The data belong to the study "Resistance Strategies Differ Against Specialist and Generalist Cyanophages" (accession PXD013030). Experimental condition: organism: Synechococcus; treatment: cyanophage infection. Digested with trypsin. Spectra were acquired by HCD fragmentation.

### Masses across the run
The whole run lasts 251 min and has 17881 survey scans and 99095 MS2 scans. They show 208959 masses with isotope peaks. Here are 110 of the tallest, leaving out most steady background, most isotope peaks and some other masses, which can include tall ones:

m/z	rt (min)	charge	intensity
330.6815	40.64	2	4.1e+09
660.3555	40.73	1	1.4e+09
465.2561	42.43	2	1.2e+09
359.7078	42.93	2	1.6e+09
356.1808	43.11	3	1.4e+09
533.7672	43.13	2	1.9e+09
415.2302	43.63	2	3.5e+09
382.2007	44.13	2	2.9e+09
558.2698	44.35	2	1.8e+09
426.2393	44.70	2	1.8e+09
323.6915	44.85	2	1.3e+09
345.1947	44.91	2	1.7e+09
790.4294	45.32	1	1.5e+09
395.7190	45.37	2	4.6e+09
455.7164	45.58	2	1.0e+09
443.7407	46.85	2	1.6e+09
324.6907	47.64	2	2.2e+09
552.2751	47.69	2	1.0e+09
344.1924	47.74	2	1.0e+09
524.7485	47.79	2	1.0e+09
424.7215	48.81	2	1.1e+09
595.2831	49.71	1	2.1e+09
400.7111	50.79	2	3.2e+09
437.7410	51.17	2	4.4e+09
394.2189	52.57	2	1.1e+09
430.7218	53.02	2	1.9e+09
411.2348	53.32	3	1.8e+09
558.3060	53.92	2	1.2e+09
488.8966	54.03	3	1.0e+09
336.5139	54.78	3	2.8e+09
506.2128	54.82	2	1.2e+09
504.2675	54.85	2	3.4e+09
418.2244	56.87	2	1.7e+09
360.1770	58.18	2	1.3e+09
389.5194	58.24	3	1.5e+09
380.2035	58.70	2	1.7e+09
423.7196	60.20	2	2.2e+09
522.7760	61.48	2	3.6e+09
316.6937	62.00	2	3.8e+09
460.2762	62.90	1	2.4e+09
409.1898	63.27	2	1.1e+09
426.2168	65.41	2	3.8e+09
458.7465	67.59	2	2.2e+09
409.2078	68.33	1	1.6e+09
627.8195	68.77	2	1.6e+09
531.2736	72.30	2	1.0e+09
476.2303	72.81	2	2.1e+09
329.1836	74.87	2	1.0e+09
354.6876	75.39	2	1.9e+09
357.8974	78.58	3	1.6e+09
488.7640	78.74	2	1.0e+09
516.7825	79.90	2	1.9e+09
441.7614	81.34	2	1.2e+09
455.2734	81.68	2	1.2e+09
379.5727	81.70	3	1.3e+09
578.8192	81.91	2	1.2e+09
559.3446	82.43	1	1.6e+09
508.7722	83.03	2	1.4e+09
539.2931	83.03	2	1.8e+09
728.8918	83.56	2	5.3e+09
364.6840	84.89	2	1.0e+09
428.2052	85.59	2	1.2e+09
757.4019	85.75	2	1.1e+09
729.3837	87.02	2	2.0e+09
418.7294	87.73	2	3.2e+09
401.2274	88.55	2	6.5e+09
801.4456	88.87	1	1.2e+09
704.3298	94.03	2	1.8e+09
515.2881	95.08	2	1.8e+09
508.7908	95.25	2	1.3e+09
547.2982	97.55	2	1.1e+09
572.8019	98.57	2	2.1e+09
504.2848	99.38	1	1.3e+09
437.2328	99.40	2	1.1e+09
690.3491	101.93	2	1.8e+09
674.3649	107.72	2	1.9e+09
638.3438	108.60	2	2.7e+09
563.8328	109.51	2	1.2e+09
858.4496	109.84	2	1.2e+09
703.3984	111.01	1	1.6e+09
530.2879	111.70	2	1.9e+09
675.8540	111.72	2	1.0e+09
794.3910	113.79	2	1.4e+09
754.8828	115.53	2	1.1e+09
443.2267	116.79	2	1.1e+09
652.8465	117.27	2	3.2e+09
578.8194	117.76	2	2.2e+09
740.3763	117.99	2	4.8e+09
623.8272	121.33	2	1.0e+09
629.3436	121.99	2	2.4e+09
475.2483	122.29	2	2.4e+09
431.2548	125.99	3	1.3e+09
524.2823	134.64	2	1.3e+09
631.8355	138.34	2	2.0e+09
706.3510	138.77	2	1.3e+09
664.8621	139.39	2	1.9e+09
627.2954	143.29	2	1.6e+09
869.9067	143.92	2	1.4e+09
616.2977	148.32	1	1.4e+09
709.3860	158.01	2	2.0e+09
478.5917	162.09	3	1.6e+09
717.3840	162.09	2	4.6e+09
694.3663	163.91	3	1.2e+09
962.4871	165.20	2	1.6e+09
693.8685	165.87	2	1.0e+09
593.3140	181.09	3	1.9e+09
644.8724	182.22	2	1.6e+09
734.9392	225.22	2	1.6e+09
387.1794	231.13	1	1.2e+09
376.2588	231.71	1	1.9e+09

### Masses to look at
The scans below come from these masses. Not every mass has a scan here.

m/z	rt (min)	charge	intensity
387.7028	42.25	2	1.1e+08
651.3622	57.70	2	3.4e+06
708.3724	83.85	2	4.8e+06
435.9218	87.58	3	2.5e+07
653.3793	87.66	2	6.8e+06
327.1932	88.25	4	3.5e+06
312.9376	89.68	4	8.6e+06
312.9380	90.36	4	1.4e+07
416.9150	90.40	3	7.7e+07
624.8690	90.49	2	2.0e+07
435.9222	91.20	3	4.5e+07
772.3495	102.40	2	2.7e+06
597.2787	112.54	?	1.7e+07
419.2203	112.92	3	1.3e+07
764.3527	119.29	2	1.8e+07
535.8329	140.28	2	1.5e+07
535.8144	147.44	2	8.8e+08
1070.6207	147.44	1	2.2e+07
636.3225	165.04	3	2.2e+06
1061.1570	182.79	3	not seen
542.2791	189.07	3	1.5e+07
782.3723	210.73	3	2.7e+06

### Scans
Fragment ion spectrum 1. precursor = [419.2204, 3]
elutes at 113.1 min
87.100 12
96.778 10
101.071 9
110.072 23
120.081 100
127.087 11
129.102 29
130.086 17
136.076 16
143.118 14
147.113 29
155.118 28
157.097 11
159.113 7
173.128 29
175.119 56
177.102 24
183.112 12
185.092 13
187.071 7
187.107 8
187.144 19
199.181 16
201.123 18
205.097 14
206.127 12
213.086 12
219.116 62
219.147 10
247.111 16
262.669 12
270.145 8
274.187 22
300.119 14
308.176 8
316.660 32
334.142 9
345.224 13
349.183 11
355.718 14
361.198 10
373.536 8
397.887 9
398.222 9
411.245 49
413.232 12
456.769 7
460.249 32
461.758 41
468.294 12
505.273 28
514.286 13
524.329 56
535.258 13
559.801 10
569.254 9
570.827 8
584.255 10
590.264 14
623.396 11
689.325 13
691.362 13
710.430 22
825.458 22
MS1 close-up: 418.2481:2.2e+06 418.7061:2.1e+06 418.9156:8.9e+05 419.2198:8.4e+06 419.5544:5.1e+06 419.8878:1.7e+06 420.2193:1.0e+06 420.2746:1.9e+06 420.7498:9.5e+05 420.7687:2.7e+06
Top hit: M(+15.99)VSPDSVLHVR
Conf.: 99%
Competing matches: none
Matched peaks: {"219.116": "a2", "524.329": "y4", "175.119": "y1", "411.245": "y3", "461.758": "y8++", "505.273": "y9++", "110.072": "immonium H", "710.430": "y6", "825.458": "y7", "274.187": "y2", "247.111": "b2", "300.119": "internal-SPD", "355.718": "y6++", "262.669": "y4++", "206.127": "y3++", "413.232": "y7++", "183.112": "b2-CH4SO", "623.396": "y5", "398.222": "precursor-CH4SO+++ isotope", "569.254": "b6-CH4SO", "397.887": "precursor-CH4SO+++", "334.142": "b3", "270.145": "b3-CH4SO", "308.176": "y8+++"}

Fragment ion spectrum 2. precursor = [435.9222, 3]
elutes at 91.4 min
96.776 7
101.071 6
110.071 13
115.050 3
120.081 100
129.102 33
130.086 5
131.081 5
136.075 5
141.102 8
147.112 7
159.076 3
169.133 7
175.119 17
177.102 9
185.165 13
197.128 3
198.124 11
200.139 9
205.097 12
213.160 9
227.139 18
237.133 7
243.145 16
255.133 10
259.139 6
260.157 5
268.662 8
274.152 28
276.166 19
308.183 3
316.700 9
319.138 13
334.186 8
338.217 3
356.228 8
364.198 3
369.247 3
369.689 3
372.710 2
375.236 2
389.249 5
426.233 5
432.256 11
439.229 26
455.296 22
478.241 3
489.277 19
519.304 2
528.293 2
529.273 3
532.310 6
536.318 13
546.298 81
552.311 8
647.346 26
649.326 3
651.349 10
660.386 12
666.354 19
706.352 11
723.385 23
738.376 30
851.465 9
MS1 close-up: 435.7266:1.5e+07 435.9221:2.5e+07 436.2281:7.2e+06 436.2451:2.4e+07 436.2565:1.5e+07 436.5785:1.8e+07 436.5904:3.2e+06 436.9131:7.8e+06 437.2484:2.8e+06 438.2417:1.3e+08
Top hit: (+57.02)-GKLVLSDFNKK
Conf.: 70%
Competing matches: GK(+57.02)LVLSDFNKK [15%]
Positional isomers that this scan does not fully resolve.
Matched peaks (first sequence): {"120.081": "immonium F", "129.102": "y1-H2O", "738.376": "y6", "455.296": "b4", "243.145": "b2", "536.318": "y4", "651.349": "y5", "851.465": "y7", "356.228": "b3", "268.662": "y4++", "147.112": "y1", "532.310": "y9++", "130.086": "y1-NH3", "389.249": "y3", "426.233": "y7++", "115.050": "b1", "338.217": "b3-H2O", "369.689": "y6++"}

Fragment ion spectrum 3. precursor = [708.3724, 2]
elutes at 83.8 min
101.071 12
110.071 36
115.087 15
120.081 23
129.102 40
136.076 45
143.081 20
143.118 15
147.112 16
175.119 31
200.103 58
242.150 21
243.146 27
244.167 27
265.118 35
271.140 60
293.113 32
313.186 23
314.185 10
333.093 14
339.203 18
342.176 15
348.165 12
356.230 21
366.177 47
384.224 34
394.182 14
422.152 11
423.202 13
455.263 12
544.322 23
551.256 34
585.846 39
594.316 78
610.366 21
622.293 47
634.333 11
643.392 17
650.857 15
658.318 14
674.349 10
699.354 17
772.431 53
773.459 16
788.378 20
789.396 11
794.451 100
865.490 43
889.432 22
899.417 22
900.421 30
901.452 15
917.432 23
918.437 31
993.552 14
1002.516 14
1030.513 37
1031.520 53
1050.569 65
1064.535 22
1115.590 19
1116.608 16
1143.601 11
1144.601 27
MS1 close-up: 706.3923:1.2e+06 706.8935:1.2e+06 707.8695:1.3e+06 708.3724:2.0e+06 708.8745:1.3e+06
Top hit: DIHGQAPSPPIQR
Conf.: 99%
Competing matches: none
Matched peaks: {"794.451": "y7", "594.316": "y11++", "1050.569": "y10", "366.177": "b3", "622.293": "b6", "865.490": "y8", "110.071": "immonium H", "551.256": "b5", "175.119": "y1", "610.366": "y5", "339.203": "internal-PIQ", "650.857": "y12++", "394.182": "internal-HGQA", "993.552": "y9", "423.202": "b4", "101.071": "immonium Q", "348.165": "b3-H2O"}

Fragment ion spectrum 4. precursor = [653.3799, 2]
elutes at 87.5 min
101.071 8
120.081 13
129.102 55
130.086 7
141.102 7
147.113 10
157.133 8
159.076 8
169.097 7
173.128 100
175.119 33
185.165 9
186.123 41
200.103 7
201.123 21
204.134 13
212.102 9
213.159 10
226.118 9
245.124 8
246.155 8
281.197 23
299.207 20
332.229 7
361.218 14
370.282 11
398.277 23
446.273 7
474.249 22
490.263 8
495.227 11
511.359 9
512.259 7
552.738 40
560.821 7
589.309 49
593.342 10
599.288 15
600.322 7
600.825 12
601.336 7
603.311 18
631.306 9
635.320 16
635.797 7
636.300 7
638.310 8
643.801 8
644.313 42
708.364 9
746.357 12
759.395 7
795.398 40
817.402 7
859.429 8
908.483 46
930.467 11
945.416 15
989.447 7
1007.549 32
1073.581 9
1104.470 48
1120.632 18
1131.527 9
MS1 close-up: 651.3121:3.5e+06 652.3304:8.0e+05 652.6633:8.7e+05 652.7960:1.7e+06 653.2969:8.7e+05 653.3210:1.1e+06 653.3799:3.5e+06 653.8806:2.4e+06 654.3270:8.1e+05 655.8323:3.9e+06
Top hit: GKLVLSDFNK(+57.02)K
Conf.: 75%
Competing matches: none
Matched peaks: {"129.102": "y1-H2O", "908.483": "y7", "186.123": "b2", "795.398": "y6", "1007.549": "y8", "398.277": "b4", "281.197": "b3-H2O", "299.207": "b3", "1120.632": "y9", "120.081": "immonium F", "370.282": "a4", "147.113": "y1", "593.342": "y4", "708.364": "y5", "511.359": "b5", "130.086": "y1-NH3", "169.097": "b2-NH3", "332.229": "y2", "446.273": "y3", "560.821": "y9++"}

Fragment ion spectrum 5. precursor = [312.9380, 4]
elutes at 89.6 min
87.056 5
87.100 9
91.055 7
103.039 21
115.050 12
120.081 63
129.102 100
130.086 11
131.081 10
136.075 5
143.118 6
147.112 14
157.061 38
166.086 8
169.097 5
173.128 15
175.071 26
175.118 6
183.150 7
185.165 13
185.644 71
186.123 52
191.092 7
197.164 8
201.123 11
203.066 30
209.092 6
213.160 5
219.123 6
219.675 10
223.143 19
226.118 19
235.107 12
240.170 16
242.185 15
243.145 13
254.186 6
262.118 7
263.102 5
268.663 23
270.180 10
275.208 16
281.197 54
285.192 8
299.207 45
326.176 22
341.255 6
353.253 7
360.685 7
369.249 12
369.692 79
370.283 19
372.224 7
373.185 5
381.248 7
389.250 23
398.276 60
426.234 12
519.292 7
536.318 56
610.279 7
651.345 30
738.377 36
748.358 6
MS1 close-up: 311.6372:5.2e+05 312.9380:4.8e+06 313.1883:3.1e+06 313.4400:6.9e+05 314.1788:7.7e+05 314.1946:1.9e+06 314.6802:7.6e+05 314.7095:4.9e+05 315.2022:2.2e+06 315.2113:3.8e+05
Top hit: GKLVLSDFNKK
Conf.: 99%
Competing matches: none
Matched peaks: {"129.102": "y1-H2O", "369.692": "y6++", "120.081": "immonium F", "398.276": "b4", "536.318": "y4", "281.197": "b3-H2O", "186.123": "b2", "299.207": "b3", "738.377": "y6", "651.345": "y5", "203.066": "internal-SD", "175.071": "internal-SD-CO", "268.663": "y4++", "389.250": "y3", "326.176": "y5++", "370.283": "a4", "275.208": "y2", "173.128": "internal-LS-CO", "242.185": "internal-KL", "147.112": "y1", "243.145": "internal-NK", "185.165": "internal-LV-CO", "235.107": "internal-DF-CO", "426.234": "y7++", "201.123": "internal-LS", "130.086": "y1-NH3", "262.118": "internal-FN", "372.224": "y3-NH3", "519.292": "y4-NH3", "360.685": "y6-H2O++", "381.248": "b4-NH3", "341.255": "internal-KLV", "169.097": "b2-NH3", "87.056": "immonium N", "263.102": "internal-DF", "213.160": "internal-LV"}

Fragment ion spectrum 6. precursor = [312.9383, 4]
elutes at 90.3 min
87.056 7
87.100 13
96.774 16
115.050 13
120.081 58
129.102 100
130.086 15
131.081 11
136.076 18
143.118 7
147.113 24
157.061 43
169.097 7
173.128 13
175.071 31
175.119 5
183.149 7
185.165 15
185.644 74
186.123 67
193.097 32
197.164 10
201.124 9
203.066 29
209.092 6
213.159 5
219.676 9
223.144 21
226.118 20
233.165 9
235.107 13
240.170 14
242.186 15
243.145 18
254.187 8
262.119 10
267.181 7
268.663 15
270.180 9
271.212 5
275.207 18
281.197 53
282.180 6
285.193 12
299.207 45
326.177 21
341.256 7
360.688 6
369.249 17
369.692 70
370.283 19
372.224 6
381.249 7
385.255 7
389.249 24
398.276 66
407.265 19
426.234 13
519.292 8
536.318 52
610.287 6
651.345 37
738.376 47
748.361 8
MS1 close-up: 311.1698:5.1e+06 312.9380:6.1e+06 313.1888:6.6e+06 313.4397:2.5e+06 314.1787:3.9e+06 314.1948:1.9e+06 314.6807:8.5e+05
The same precursor as scan 5. Recurring here: that scan's y3, y4, y4++, y5, y5++, y6, y6++ and y7++.
Top hit: GKLVLSDFNKK
Conf.: 99%
Competing matches: none
Matched peaks: {"129.102": "y1-H2O", "369.692": "y6++", "186.123": "b2", "398.276": "b4", "120.081": "immonium F", "281.197": "b3-H2O", "536.318": "y4", "738.376": "y6", "299.207": "b3", "651.345": "y5", "175.071": "internal-SD-CO", "203.066": "internal-SD", "147.113": "y1", "389.249": "y3", "326.177": "y5++", "370.283": "a4", "243.145": "internal-NK", "275.207": "y2", "185.165": "internal-LV-CO", "268.663": "y4++", "130.086": "y1-NH3", "242.186": "internal-KL", "426.234": "y7++", "173.128": "internal-LS-CO", "262.119": "internal-FN", "201.124": "internal-LS", "519.292": "y4-NH3", "87.056": "immonium N", "381.249": "b4-NH3", "341.256": "internal-KLV", "169.097": "b2-NH3", "372.224": "y3-NH3", "282.180": "b3-NH3", "360.688": "y6-H2O++", "271.212": "a3", "213.159": "internal-LV"}

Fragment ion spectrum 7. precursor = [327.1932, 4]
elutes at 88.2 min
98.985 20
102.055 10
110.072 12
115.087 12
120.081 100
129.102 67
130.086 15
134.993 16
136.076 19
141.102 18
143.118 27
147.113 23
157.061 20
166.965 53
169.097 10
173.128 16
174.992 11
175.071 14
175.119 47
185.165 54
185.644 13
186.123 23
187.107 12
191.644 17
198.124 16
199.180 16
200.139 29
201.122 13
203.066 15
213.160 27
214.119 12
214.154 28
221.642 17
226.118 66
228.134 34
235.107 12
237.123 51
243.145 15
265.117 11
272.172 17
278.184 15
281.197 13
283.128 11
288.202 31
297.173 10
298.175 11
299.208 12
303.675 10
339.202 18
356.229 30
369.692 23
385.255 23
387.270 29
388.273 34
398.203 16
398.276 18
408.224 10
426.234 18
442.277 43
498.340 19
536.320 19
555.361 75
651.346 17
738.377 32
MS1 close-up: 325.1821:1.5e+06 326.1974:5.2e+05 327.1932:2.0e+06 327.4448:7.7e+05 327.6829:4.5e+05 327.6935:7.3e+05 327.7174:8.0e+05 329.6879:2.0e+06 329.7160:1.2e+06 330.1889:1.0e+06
Top hit: unidentified

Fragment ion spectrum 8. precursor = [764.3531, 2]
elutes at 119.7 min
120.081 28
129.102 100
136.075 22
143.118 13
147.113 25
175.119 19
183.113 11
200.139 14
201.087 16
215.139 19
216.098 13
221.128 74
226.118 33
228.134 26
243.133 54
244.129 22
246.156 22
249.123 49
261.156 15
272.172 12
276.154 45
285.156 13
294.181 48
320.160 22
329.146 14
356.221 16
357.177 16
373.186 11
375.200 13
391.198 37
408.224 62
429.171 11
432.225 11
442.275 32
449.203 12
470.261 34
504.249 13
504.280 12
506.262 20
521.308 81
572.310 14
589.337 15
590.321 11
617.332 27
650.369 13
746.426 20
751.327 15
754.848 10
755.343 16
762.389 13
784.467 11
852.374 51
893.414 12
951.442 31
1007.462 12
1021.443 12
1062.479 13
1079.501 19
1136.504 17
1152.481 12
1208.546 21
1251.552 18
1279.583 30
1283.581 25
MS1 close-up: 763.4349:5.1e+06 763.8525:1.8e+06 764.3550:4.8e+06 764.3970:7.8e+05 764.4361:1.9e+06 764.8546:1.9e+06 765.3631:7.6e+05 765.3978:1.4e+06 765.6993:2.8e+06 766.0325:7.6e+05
Top hit: TFAEQVTTEEMNK
Conf.: 99%
Competing matches: none
Matched peaks: {"129.102": "y1-H2O", "221.128": "a2", "852.374": "y7", "249.123": "b2", "951.442": "y8", "1279.583": "y11", "120.081": "immonium F", "147.113": "y1", "244.129": "y2-NH3", "320.160": "b3", "1208.546": "y10", "1079.501": "y9", "1136.504": "b10", "357.177": "internal-EQV", "755.343": "precursor-H2O++", "751.327": "y6", "261.156": "y2", "329.146": "internal-AEQ", "1062.479": "y9-NH3", "449.203": "b4", "1007.462": "b9"}

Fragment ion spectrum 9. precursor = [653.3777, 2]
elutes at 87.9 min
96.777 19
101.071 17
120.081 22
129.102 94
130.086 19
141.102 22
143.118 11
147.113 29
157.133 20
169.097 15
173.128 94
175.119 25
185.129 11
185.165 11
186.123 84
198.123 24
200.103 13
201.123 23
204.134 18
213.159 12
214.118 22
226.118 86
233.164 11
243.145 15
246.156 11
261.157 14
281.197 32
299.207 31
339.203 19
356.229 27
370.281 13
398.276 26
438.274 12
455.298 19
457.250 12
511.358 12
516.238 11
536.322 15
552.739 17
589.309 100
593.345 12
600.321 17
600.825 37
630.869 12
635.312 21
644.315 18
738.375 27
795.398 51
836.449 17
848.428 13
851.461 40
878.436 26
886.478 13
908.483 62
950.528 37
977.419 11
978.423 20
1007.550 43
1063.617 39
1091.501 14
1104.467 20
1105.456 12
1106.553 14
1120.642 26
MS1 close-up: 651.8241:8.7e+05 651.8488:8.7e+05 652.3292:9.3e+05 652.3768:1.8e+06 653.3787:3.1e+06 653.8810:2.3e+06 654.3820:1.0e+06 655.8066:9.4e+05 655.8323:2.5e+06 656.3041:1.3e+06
Top hit: GKLVLSDFNK(+57.02)K
Conf.: 50%
Competing matches: GKLVLSD(+57.02)FNKK [20%]
Positional isomers that this scan does not fully resolve.
Matched peaks (first sequence): {"129.102": "y1-H2O", "186.123": "b2", "908.483": "y7", "795.398": "y6", "1007.550": "y8", "281.197": "b3-H2O", "299.207": "b3", "147.113": "y1", "398.276": "b4", "1120.642": "y9", "120.081": "immonium F", "130.086": "y1-NH3", "169.097": "b2-NH3", "370.281": "a4", "511.358": "b5", "593.345": "y4"}

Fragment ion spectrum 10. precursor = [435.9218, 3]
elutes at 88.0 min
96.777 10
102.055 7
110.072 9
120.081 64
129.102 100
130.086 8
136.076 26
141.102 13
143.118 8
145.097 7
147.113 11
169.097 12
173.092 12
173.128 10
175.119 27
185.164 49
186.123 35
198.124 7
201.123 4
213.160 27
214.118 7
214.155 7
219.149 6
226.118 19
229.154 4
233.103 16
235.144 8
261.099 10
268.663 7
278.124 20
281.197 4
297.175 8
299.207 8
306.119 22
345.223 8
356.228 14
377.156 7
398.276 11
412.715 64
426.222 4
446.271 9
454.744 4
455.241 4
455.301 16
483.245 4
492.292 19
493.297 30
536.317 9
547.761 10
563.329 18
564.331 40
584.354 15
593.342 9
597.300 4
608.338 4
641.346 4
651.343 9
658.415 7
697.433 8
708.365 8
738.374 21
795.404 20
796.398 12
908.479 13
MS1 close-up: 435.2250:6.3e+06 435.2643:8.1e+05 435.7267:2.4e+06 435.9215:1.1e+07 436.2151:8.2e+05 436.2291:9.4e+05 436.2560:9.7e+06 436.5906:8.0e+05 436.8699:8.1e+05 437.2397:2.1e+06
Compared with scan 6, the neutral mass is about 57.02 Da heavier. Shared peaks include scan 6's b2, b3, b4 and y1. Moved by the same mass, divided by the ion's charge: scan 6's y3 to 446.271, y4 to 593.342, y4++ to 297.175, y5 to 708.365, y6 to 795.404.
Top hit: GKLVLSDFNK(+57.02)K
Conf.: 70%
Competing matches: none
Matched peaks: {"129.102": "y1-H2O", "120.081": "immonium F", "186.123": "b2", "795.404": "y6", "141.102": "b3-H2O++", "908.479": "y7", "169.097": "b2-NH3", "147.113": "y1", "398.276": "b4", "446.271": "y3", "593.342": "y4", "708.365": "y5", "130.086": "y1-NH3", "299.207": "b3", "297.175": "y4++", "281.197": "b3-H2O", "454.744": "y7++"}

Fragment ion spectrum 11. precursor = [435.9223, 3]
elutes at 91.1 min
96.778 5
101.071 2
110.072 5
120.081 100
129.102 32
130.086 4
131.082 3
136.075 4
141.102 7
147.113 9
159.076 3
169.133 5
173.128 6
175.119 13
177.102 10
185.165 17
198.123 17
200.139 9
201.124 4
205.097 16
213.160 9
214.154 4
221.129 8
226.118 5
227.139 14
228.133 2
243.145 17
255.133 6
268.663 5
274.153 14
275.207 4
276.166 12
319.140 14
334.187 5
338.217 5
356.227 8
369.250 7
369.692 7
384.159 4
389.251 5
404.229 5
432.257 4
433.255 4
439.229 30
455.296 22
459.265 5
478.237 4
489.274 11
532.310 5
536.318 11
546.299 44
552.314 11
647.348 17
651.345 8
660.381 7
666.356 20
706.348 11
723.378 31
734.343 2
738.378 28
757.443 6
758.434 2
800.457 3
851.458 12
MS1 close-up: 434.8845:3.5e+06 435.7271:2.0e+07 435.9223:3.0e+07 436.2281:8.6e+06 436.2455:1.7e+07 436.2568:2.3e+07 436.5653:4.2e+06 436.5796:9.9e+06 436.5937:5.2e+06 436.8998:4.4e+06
Top hit: (+57.02)-GKLVLSDFNKK
Conf.: 50%
Competing matches: GK(+57.02)LVLSDFNKK [25%]
Positional isomers that this scan does not fully resolve.
Matched peaks (first sequence): {"120.081": "immonium F", "129.102": "y1-H2O", "738.378": "y6", "455.296": "b4", "243.145": "b2", "851.458": "y7", "536.318": "y4", "147.113": "y1", "651.345": "y5", "356.227": "b3", "369.692": "y6++", "532.310": "y9++", "338.217": "b3-H2O", "268.663": "y4++", "226.118": "b2-NH3", "389.251": "y3", "275.207": "y2", "130.086": "y1-NH3"}

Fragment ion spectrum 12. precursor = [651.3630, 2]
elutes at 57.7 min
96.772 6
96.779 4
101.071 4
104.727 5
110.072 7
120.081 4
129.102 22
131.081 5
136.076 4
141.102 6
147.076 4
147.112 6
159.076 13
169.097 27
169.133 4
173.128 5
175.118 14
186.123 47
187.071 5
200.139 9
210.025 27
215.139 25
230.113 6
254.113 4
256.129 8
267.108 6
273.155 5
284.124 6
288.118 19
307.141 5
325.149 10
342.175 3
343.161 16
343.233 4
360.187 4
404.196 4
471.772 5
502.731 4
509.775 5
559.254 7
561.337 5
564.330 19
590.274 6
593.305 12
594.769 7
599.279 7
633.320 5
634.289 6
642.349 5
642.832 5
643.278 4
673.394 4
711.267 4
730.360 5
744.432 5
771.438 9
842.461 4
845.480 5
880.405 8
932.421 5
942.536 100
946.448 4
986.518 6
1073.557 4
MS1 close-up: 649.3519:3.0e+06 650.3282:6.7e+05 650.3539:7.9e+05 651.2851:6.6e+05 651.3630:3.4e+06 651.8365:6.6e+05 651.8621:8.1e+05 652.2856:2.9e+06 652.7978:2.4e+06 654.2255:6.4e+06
Top hit: unassigned

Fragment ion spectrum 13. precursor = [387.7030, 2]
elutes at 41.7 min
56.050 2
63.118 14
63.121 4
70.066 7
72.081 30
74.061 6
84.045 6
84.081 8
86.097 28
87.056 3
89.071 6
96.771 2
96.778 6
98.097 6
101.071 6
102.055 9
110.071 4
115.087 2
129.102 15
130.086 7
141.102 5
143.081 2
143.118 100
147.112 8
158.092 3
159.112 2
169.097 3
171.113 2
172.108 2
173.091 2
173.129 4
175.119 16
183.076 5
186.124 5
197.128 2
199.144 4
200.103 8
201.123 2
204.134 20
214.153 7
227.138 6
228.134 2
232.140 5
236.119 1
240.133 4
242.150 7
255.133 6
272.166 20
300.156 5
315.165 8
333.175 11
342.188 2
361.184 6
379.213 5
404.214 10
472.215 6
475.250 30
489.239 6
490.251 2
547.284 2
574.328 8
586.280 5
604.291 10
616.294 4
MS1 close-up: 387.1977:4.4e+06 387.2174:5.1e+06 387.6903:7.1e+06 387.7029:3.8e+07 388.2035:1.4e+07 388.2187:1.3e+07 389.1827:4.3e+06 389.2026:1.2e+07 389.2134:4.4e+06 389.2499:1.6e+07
Top hit: (+57.02)-ELAADAK
Conf.: 50%
Competing matches: EAQLEGK [10%]
More than one peptide fits the precursor and some of the fragments.
Matched peaks (first sequence): {"475.250": "y5", "86.097": "immonium L/I", "129.102": "y1-H2O", "333.175": "y3", "404.214": "y4", "102.055": "immonium E", "84.081": "immonium K-NH3", "315.165": "y3-H2O", "147.112": "y1", "130.086": "y1-NH3", "84.045": "immonium E-H2O", "300.156": "b2", "201.123": "y2-NH3"}

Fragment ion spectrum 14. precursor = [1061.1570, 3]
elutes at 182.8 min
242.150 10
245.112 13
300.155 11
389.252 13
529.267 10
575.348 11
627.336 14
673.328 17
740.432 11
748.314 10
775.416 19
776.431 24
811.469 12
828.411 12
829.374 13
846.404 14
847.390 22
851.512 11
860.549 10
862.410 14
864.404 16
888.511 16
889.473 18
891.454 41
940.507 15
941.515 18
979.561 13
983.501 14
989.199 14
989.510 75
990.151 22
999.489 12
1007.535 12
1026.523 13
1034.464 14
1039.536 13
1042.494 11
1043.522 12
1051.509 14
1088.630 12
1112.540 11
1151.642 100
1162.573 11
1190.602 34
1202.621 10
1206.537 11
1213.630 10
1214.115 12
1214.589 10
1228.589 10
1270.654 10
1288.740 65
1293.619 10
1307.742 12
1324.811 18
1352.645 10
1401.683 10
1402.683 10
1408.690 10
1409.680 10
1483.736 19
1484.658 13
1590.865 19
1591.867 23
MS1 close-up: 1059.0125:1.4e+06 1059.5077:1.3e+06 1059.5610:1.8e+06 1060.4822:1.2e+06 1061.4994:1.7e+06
Top hit: IVDGELLAEGDPSSC(+57.02)C(+57.02)GEVEAVDSNSVTLR via the M+3 peak
Conf.: 90%
Competing matches: none
Matched peaks: {"891.454": "y8", "1190.602": "y11", "776.431": "y7", "941.515": "b9 isotope", "940.507": "b9", "627.336": "b6", "389.252": "y3", "811.469": "b8", "740.432": "b7", "575.348": "y5", "1112.540": "b11", "1402.683": "y13-NH3 isotope", "1401.683": "y13-NH3"}

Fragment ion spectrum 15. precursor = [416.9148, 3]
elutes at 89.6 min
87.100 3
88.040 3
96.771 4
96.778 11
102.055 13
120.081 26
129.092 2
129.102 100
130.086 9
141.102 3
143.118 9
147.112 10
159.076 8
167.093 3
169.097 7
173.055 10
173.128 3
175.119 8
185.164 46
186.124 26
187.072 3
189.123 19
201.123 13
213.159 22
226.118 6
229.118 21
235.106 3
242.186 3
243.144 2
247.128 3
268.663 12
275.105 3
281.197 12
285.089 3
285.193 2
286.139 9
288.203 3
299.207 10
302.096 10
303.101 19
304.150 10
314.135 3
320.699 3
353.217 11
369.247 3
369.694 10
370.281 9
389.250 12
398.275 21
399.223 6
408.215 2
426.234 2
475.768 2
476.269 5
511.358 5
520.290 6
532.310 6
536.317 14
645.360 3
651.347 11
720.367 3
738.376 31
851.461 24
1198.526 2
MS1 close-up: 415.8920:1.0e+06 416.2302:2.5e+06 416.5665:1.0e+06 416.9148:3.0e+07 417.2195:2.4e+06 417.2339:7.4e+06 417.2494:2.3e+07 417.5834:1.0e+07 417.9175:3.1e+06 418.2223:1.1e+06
The same neutral mass as scan 5, at another charge and at about the same time. The peaks in common include that scan's y1, y3, y4, y4++, y5, y6, y6++ and y7++.
Top hit: GKLVLSDFNKK
Conf.: 99%
Competing matches: none
Matched peaks: {"129.102": "y1-H2O", "738.376": "y6", "120.081": "immonium F", "186.124": "b2", "851.461": "y7", "398.275": "b4", "536.317": "y4", "281.197": "b3-H2O", "268.663": "y4++", "389.250": "y3", "651.347": "y5", "147.112": "y1", "369.694": "y6++", "299.207": "b3", "370.281": "a4", "130.086": "y1-NH3", "169.097": "b2-NH3", "532.310": "y9++", "511.358": "b5", "141.102": "b3-H2O++", "720.367": "y6-H2O", "88.040": "immonium D", "475.768": "y8++", "426.234": "y7++"}

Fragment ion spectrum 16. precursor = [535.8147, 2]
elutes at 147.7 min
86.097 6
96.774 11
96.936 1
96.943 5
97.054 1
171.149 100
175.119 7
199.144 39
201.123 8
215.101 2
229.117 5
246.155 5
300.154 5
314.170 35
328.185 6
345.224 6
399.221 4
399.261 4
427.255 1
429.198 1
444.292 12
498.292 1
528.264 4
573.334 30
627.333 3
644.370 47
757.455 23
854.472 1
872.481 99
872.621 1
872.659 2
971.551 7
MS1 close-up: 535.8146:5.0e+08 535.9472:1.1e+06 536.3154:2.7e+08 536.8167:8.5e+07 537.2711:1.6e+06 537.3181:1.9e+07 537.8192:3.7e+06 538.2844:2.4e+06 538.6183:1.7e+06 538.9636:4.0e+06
Top hit: VVDLAEVVAR
Conf.: 99%
Competing matches: none
Matched peaks: {"171.149": "a2", "872.481": "y8", "644.370": "y6", "199.144": "b2", "314.170": "b3", "573.334": "y5", "757.455": "y7", "444.292": "y4", "201.123": "internal-DL-CO", "971.551": "y9", "175.119": "y1", "345.224": "y3", "86.097": "immonium L/I", "328.185": "internal-VDL", "229.117": "internal-DL", "246.155": "y2", "300.154": "internal-DLA", "399.221": "internal-VDLA", "399.261": "a4", "627.333": "b6", "215.101": "internal-VD", "427.255": "b4", "429.198": "internal-DLAE", "854.472": "y8-H2O", "498.292": "b5"}

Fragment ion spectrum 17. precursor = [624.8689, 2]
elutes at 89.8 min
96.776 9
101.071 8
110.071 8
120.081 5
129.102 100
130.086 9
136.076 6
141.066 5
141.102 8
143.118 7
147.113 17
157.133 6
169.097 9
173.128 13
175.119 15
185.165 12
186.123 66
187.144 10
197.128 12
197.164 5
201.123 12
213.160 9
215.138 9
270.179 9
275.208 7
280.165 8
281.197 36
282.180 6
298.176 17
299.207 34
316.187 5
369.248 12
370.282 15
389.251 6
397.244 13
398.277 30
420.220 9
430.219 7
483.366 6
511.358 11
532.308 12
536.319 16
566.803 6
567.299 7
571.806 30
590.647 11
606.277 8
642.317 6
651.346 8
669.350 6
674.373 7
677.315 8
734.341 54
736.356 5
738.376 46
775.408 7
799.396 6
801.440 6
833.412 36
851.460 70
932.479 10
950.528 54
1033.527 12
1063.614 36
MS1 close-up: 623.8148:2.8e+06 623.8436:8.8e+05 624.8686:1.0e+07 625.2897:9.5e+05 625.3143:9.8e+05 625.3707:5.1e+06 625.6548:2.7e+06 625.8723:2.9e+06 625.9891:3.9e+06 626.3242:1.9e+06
The same neutral mass as scan 5, in a different charge state and at about the same time. Recurring here: that scan's b3, b4, y1, y2, y3, y4, y5 and y6.
Top hit: GKLVLSDFNKK
Conf.: 99%
Competing matches: none
Matched peaks: {"129.102": "y1-H2O", "851.460": "y7", "186.123": "b2", "950.528": "y8", "738.376": "y6", "281.197": "b3-H2O", "1063.614": "y9", "299.207": "b3", "398.277": "b4", "147.113": "y1", "536.319": "y4", "370.282": "a4", "173.128": "internal-LS-CO", "185.165": "internal-LV-CO", "532.308": "y9++", "201.123": "internal-LS", "511.358": "b5", "169.097": "b2-NH3", "130.086": "y1-NH3", "213.160": "internal-LV", "651.346": "y5", "275.208": "y2", "483.366": "a5", "389.251": "y3", "282.180": "b3-NH3", "120.081": "immonium F"}

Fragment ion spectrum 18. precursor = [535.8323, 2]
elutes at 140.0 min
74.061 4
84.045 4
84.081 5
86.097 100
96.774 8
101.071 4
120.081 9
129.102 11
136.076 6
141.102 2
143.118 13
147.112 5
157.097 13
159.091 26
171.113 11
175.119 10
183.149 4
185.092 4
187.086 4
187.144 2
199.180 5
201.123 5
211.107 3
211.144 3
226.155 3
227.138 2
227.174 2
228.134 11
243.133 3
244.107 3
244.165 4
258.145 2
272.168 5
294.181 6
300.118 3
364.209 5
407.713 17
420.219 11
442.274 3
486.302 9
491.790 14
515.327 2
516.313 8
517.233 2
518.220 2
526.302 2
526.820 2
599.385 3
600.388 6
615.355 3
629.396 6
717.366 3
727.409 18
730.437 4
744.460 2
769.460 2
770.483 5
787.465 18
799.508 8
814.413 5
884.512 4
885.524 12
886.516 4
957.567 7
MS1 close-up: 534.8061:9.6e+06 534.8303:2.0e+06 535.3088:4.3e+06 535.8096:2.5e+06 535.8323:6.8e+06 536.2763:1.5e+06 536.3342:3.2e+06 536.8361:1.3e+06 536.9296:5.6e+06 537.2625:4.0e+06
Top hit: IGIGTIAAGVAK
Conf.: 99%
Competing matches: none
Matched peaks: {"86.097": "immonium L/I", "787.465": "y9", "143.118": "a2", "171.113": "b2", "228.134": "internal-GIG", "129.102": "y1-H2O", "516.313": "y6", "957.567": "y11", "629.396": "y7", "84.081": "immonium K-NH3", "201.123": "y2-NH3", "147.112": "y1", "730.437": "y8", "74.061": "immonium T", "769.460": "y9-H2O", "526.820": "precursor-H2O++"}

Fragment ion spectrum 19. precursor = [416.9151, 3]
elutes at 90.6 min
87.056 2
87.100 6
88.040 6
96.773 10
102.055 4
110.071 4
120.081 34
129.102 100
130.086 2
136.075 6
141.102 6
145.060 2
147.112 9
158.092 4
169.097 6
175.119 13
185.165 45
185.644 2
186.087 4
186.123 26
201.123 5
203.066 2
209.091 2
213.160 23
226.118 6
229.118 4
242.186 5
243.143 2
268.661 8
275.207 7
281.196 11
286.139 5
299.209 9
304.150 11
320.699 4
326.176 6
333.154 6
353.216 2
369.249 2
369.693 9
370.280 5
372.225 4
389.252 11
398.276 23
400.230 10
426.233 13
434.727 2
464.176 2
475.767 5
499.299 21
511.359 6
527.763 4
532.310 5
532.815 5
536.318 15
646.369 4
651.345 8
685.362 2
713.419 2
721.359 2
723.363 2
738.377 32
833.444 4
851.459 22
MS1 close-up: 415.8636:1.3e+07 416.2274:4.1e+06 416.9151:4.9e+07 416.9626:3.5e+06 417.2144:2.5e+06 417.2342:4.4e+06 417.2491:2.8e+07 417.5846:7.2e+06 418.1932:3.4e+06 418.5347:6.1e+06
The same neutral mass as scan 17, at another charge. The peaks in common include scan 17's y1, y2, y3, y4, y5, y6, y7 and y9++.
Top hit: GKLVLSDFNKK
Conf.: 99%
Competing matches: none
Matched peaks: {"129.102": "y1-H2O", "185.165": "internal-LV-CO", "120.081": "immonium F", "738.377": "y6", "186.123": "b2", "398.276": "b4", "213.160": "internal-LV", "851.459": "y7", "536.318": "y4", "426.233": "y7++", "389.252": "y3", "281.196": "b3-H2O", "299.209": "b3", "369.693": "y6++", "147.112": "y1", "651.345": "y5", "268.661": "y4++", "275.207": "y2", "169.097": "b2-NH3", "326.176": "y5++", "511.359": "b5", "141.102": "b3-H2O++", "88.040": "immonium D", "475.767": "y8++", "370.280": "a4", "201.123": "internal-LS", "242.186": "internal-KL", "532.815": "y9++ isotope", "532.310": "y9++", "833.444": "y7-H2O", "372.225": "y3-NH3", "130.086": "y1-NH3", "203.066": "internal-SD", "243.143": "internal-NK", "713.419": "b7", "87.056": "immonium N", "464.176": "internal-SDFN"}

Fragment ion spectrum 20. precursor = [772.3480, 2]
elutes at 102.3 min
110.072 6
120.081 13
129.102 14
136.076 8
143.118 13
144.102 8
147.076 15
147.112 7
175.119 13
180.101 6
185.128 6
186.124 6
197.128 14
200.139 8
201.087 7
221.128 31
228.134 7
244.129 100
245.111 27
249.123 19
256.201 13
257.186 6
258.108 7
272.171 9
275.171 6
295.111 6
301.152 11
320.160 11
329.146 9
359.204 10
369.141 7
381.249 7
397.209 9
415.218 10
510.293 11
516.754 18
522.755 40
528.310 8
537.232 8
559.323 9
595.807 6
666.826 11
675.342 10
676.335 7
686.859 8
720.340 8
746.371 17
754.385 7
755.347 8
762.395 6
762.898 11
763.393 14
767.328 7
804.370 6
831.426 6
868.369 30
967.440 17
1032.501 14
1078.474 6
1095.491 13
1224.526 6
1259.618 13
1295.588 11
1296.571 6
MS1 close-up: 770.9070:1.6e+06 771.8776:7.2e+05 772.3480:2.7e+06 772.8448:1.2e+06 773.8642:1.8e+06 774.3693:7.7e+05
Against scan 8, the neutral mass is about 15.99 Da heavier. Recurring here: scan 8's b2, b3 and y1. Shifted by that mass: scan 8's y6 to 767.328, y7 to 868.369, y8 to 967.440, y9 to 1095.491, y10 to 1224.526.
Top hit: TFAEQVTTEEM(+15.99)NK
Conf.: 99%
Competing matches: none
Matched peaks: {"244.129": "y2-NH3", "221.128": "a2", "868.369": "y7", "249.123": "b2", "967.440": "y8", "129.102": "y1-H2O", "1095.491": "y9", "120.081": "immonium F", "320.160": "b3", "1295.588": "y11", "329.146": "internal-AEQ", "537.232": "y4", "147.112": "y1", "767.328": "y6", "676.335": "b6", "804.370": "y7-CH4SO", "1078.474": "y9-NH3", "1224.526": "y10"}

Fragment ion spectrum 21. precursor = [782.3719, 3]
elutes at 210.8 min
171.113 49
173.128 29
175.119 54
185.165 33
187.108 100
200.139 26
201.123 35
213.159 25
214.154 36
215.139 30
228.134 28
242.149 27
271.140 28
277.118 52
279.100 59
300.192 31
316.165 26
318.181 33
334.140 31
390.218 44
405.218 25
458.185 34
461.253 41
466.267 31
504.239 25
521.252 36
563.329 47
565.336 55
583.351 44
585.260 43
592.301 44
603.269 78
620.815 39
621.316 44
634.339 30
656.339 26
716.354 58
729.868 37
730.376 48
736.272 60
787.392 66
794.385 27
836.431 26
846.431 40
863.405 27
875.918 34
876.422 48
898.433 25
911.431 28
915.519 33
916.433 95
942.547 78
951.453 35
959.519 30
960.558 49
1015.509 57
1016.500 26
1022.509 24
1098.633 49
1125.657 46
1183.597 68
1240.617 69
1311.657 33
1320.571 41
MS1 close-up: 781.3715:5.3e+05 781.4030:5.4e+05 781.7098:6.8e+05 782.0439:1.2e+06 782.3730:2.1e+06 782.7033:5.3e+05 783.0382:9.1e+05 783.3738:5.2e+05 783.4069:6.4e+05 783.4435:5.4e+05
Top hit: QAAQMHLIEDWADTTLAM(+15.99)AGR
Conf.: 90%
Competing matches: none
Matched peaks: {"175.119": "y1", "521.252": "y5", "951.453": "y9", "634.339": "y6", "271.140": "b3", "836.431": "y8", "1022.509": "b9"}

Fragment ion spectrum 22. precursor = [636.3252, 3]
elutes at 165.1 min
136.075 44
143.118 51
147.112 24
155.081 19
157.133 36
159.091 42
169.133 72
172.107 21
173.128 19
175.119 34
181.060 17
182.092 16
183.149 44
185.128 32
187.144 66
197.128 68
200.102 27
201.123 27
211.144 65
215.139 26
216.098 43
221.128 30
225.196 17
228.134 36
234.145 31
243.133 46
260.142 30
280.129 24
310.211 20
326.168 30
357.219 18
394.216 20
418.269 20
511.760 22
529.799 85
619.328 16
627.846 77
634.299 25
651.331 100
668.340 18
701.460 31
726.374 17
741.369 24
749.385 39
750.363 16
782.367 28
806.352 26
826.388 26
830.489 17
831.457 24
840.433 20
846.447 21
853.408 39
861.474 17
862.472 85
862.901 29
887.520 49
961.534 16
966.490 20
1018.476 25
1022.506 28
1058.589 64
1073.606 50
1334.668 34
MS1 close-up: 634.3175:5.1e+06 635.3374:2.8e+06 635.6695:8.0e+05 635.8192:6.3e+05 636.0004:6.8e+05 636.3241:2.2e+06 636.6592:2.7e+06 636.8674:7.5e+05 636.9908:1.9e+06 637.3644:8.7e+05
Top hit: SQPLFPAEALAMPGAHNR
Conf.: 90%
Competing matches: none
Matched peaks: {"651.331": "y6", "216.098": "b2", "853.408": "y8", "175.119": "y1", "1334.668": "y13", "326.168": "y6++", "782.367": "y7", "634.299": "y6-NH3", "741.369": "y14++", "846.447": "y16++", "966.490": "y9"}

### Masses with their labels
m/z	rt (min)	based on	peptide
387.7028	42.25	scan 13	(+57.02)-ELAADAK (uncertain)
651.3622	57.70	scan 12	unknown
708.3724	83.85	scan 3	DIHGQAPSPPIQR
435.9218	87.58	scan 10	GKLVLSDFNK(+57.02)K (uncertain)
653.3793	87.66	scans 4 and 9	GKLVLSDFNK(+57.02)K (uncertain)
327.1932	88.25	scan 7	unknown
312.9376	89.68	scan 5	GKLVLSDFNKK
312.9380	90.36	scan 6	GKLVLSDFNKK
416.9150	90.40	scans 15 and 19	GKLVLSDFNKK
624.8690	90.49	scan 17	GKLVLSDFNKK
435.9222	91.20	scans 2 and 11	(+57.02)-GKLVLSDFNKK (site uncertain)
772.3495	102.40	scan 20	TFAEQVTTEEM(+15.99)NK
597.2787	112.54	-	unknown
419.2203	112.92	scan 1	M(+15.99)VSPDSVLHVR
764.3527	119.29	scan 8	TFAEQVTTEEMNK
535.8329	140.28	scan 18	IGIGTIAAGVAK
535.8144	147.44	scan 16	VVDLAEVVAR
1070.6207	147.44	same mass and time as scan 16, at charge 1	VVDLAEVVAR
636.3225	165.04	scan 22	SQPLFPAEALAMPGAHNR
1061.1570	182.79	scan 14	IVDGELLAEGDPSSC(+57.02)C(+57.02)GEVEAVDSNSVTLR via the M+3 peak
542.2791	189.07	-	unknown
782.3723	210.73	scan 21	QAAQMHLIEDWADTTLAM(+15.99)AGR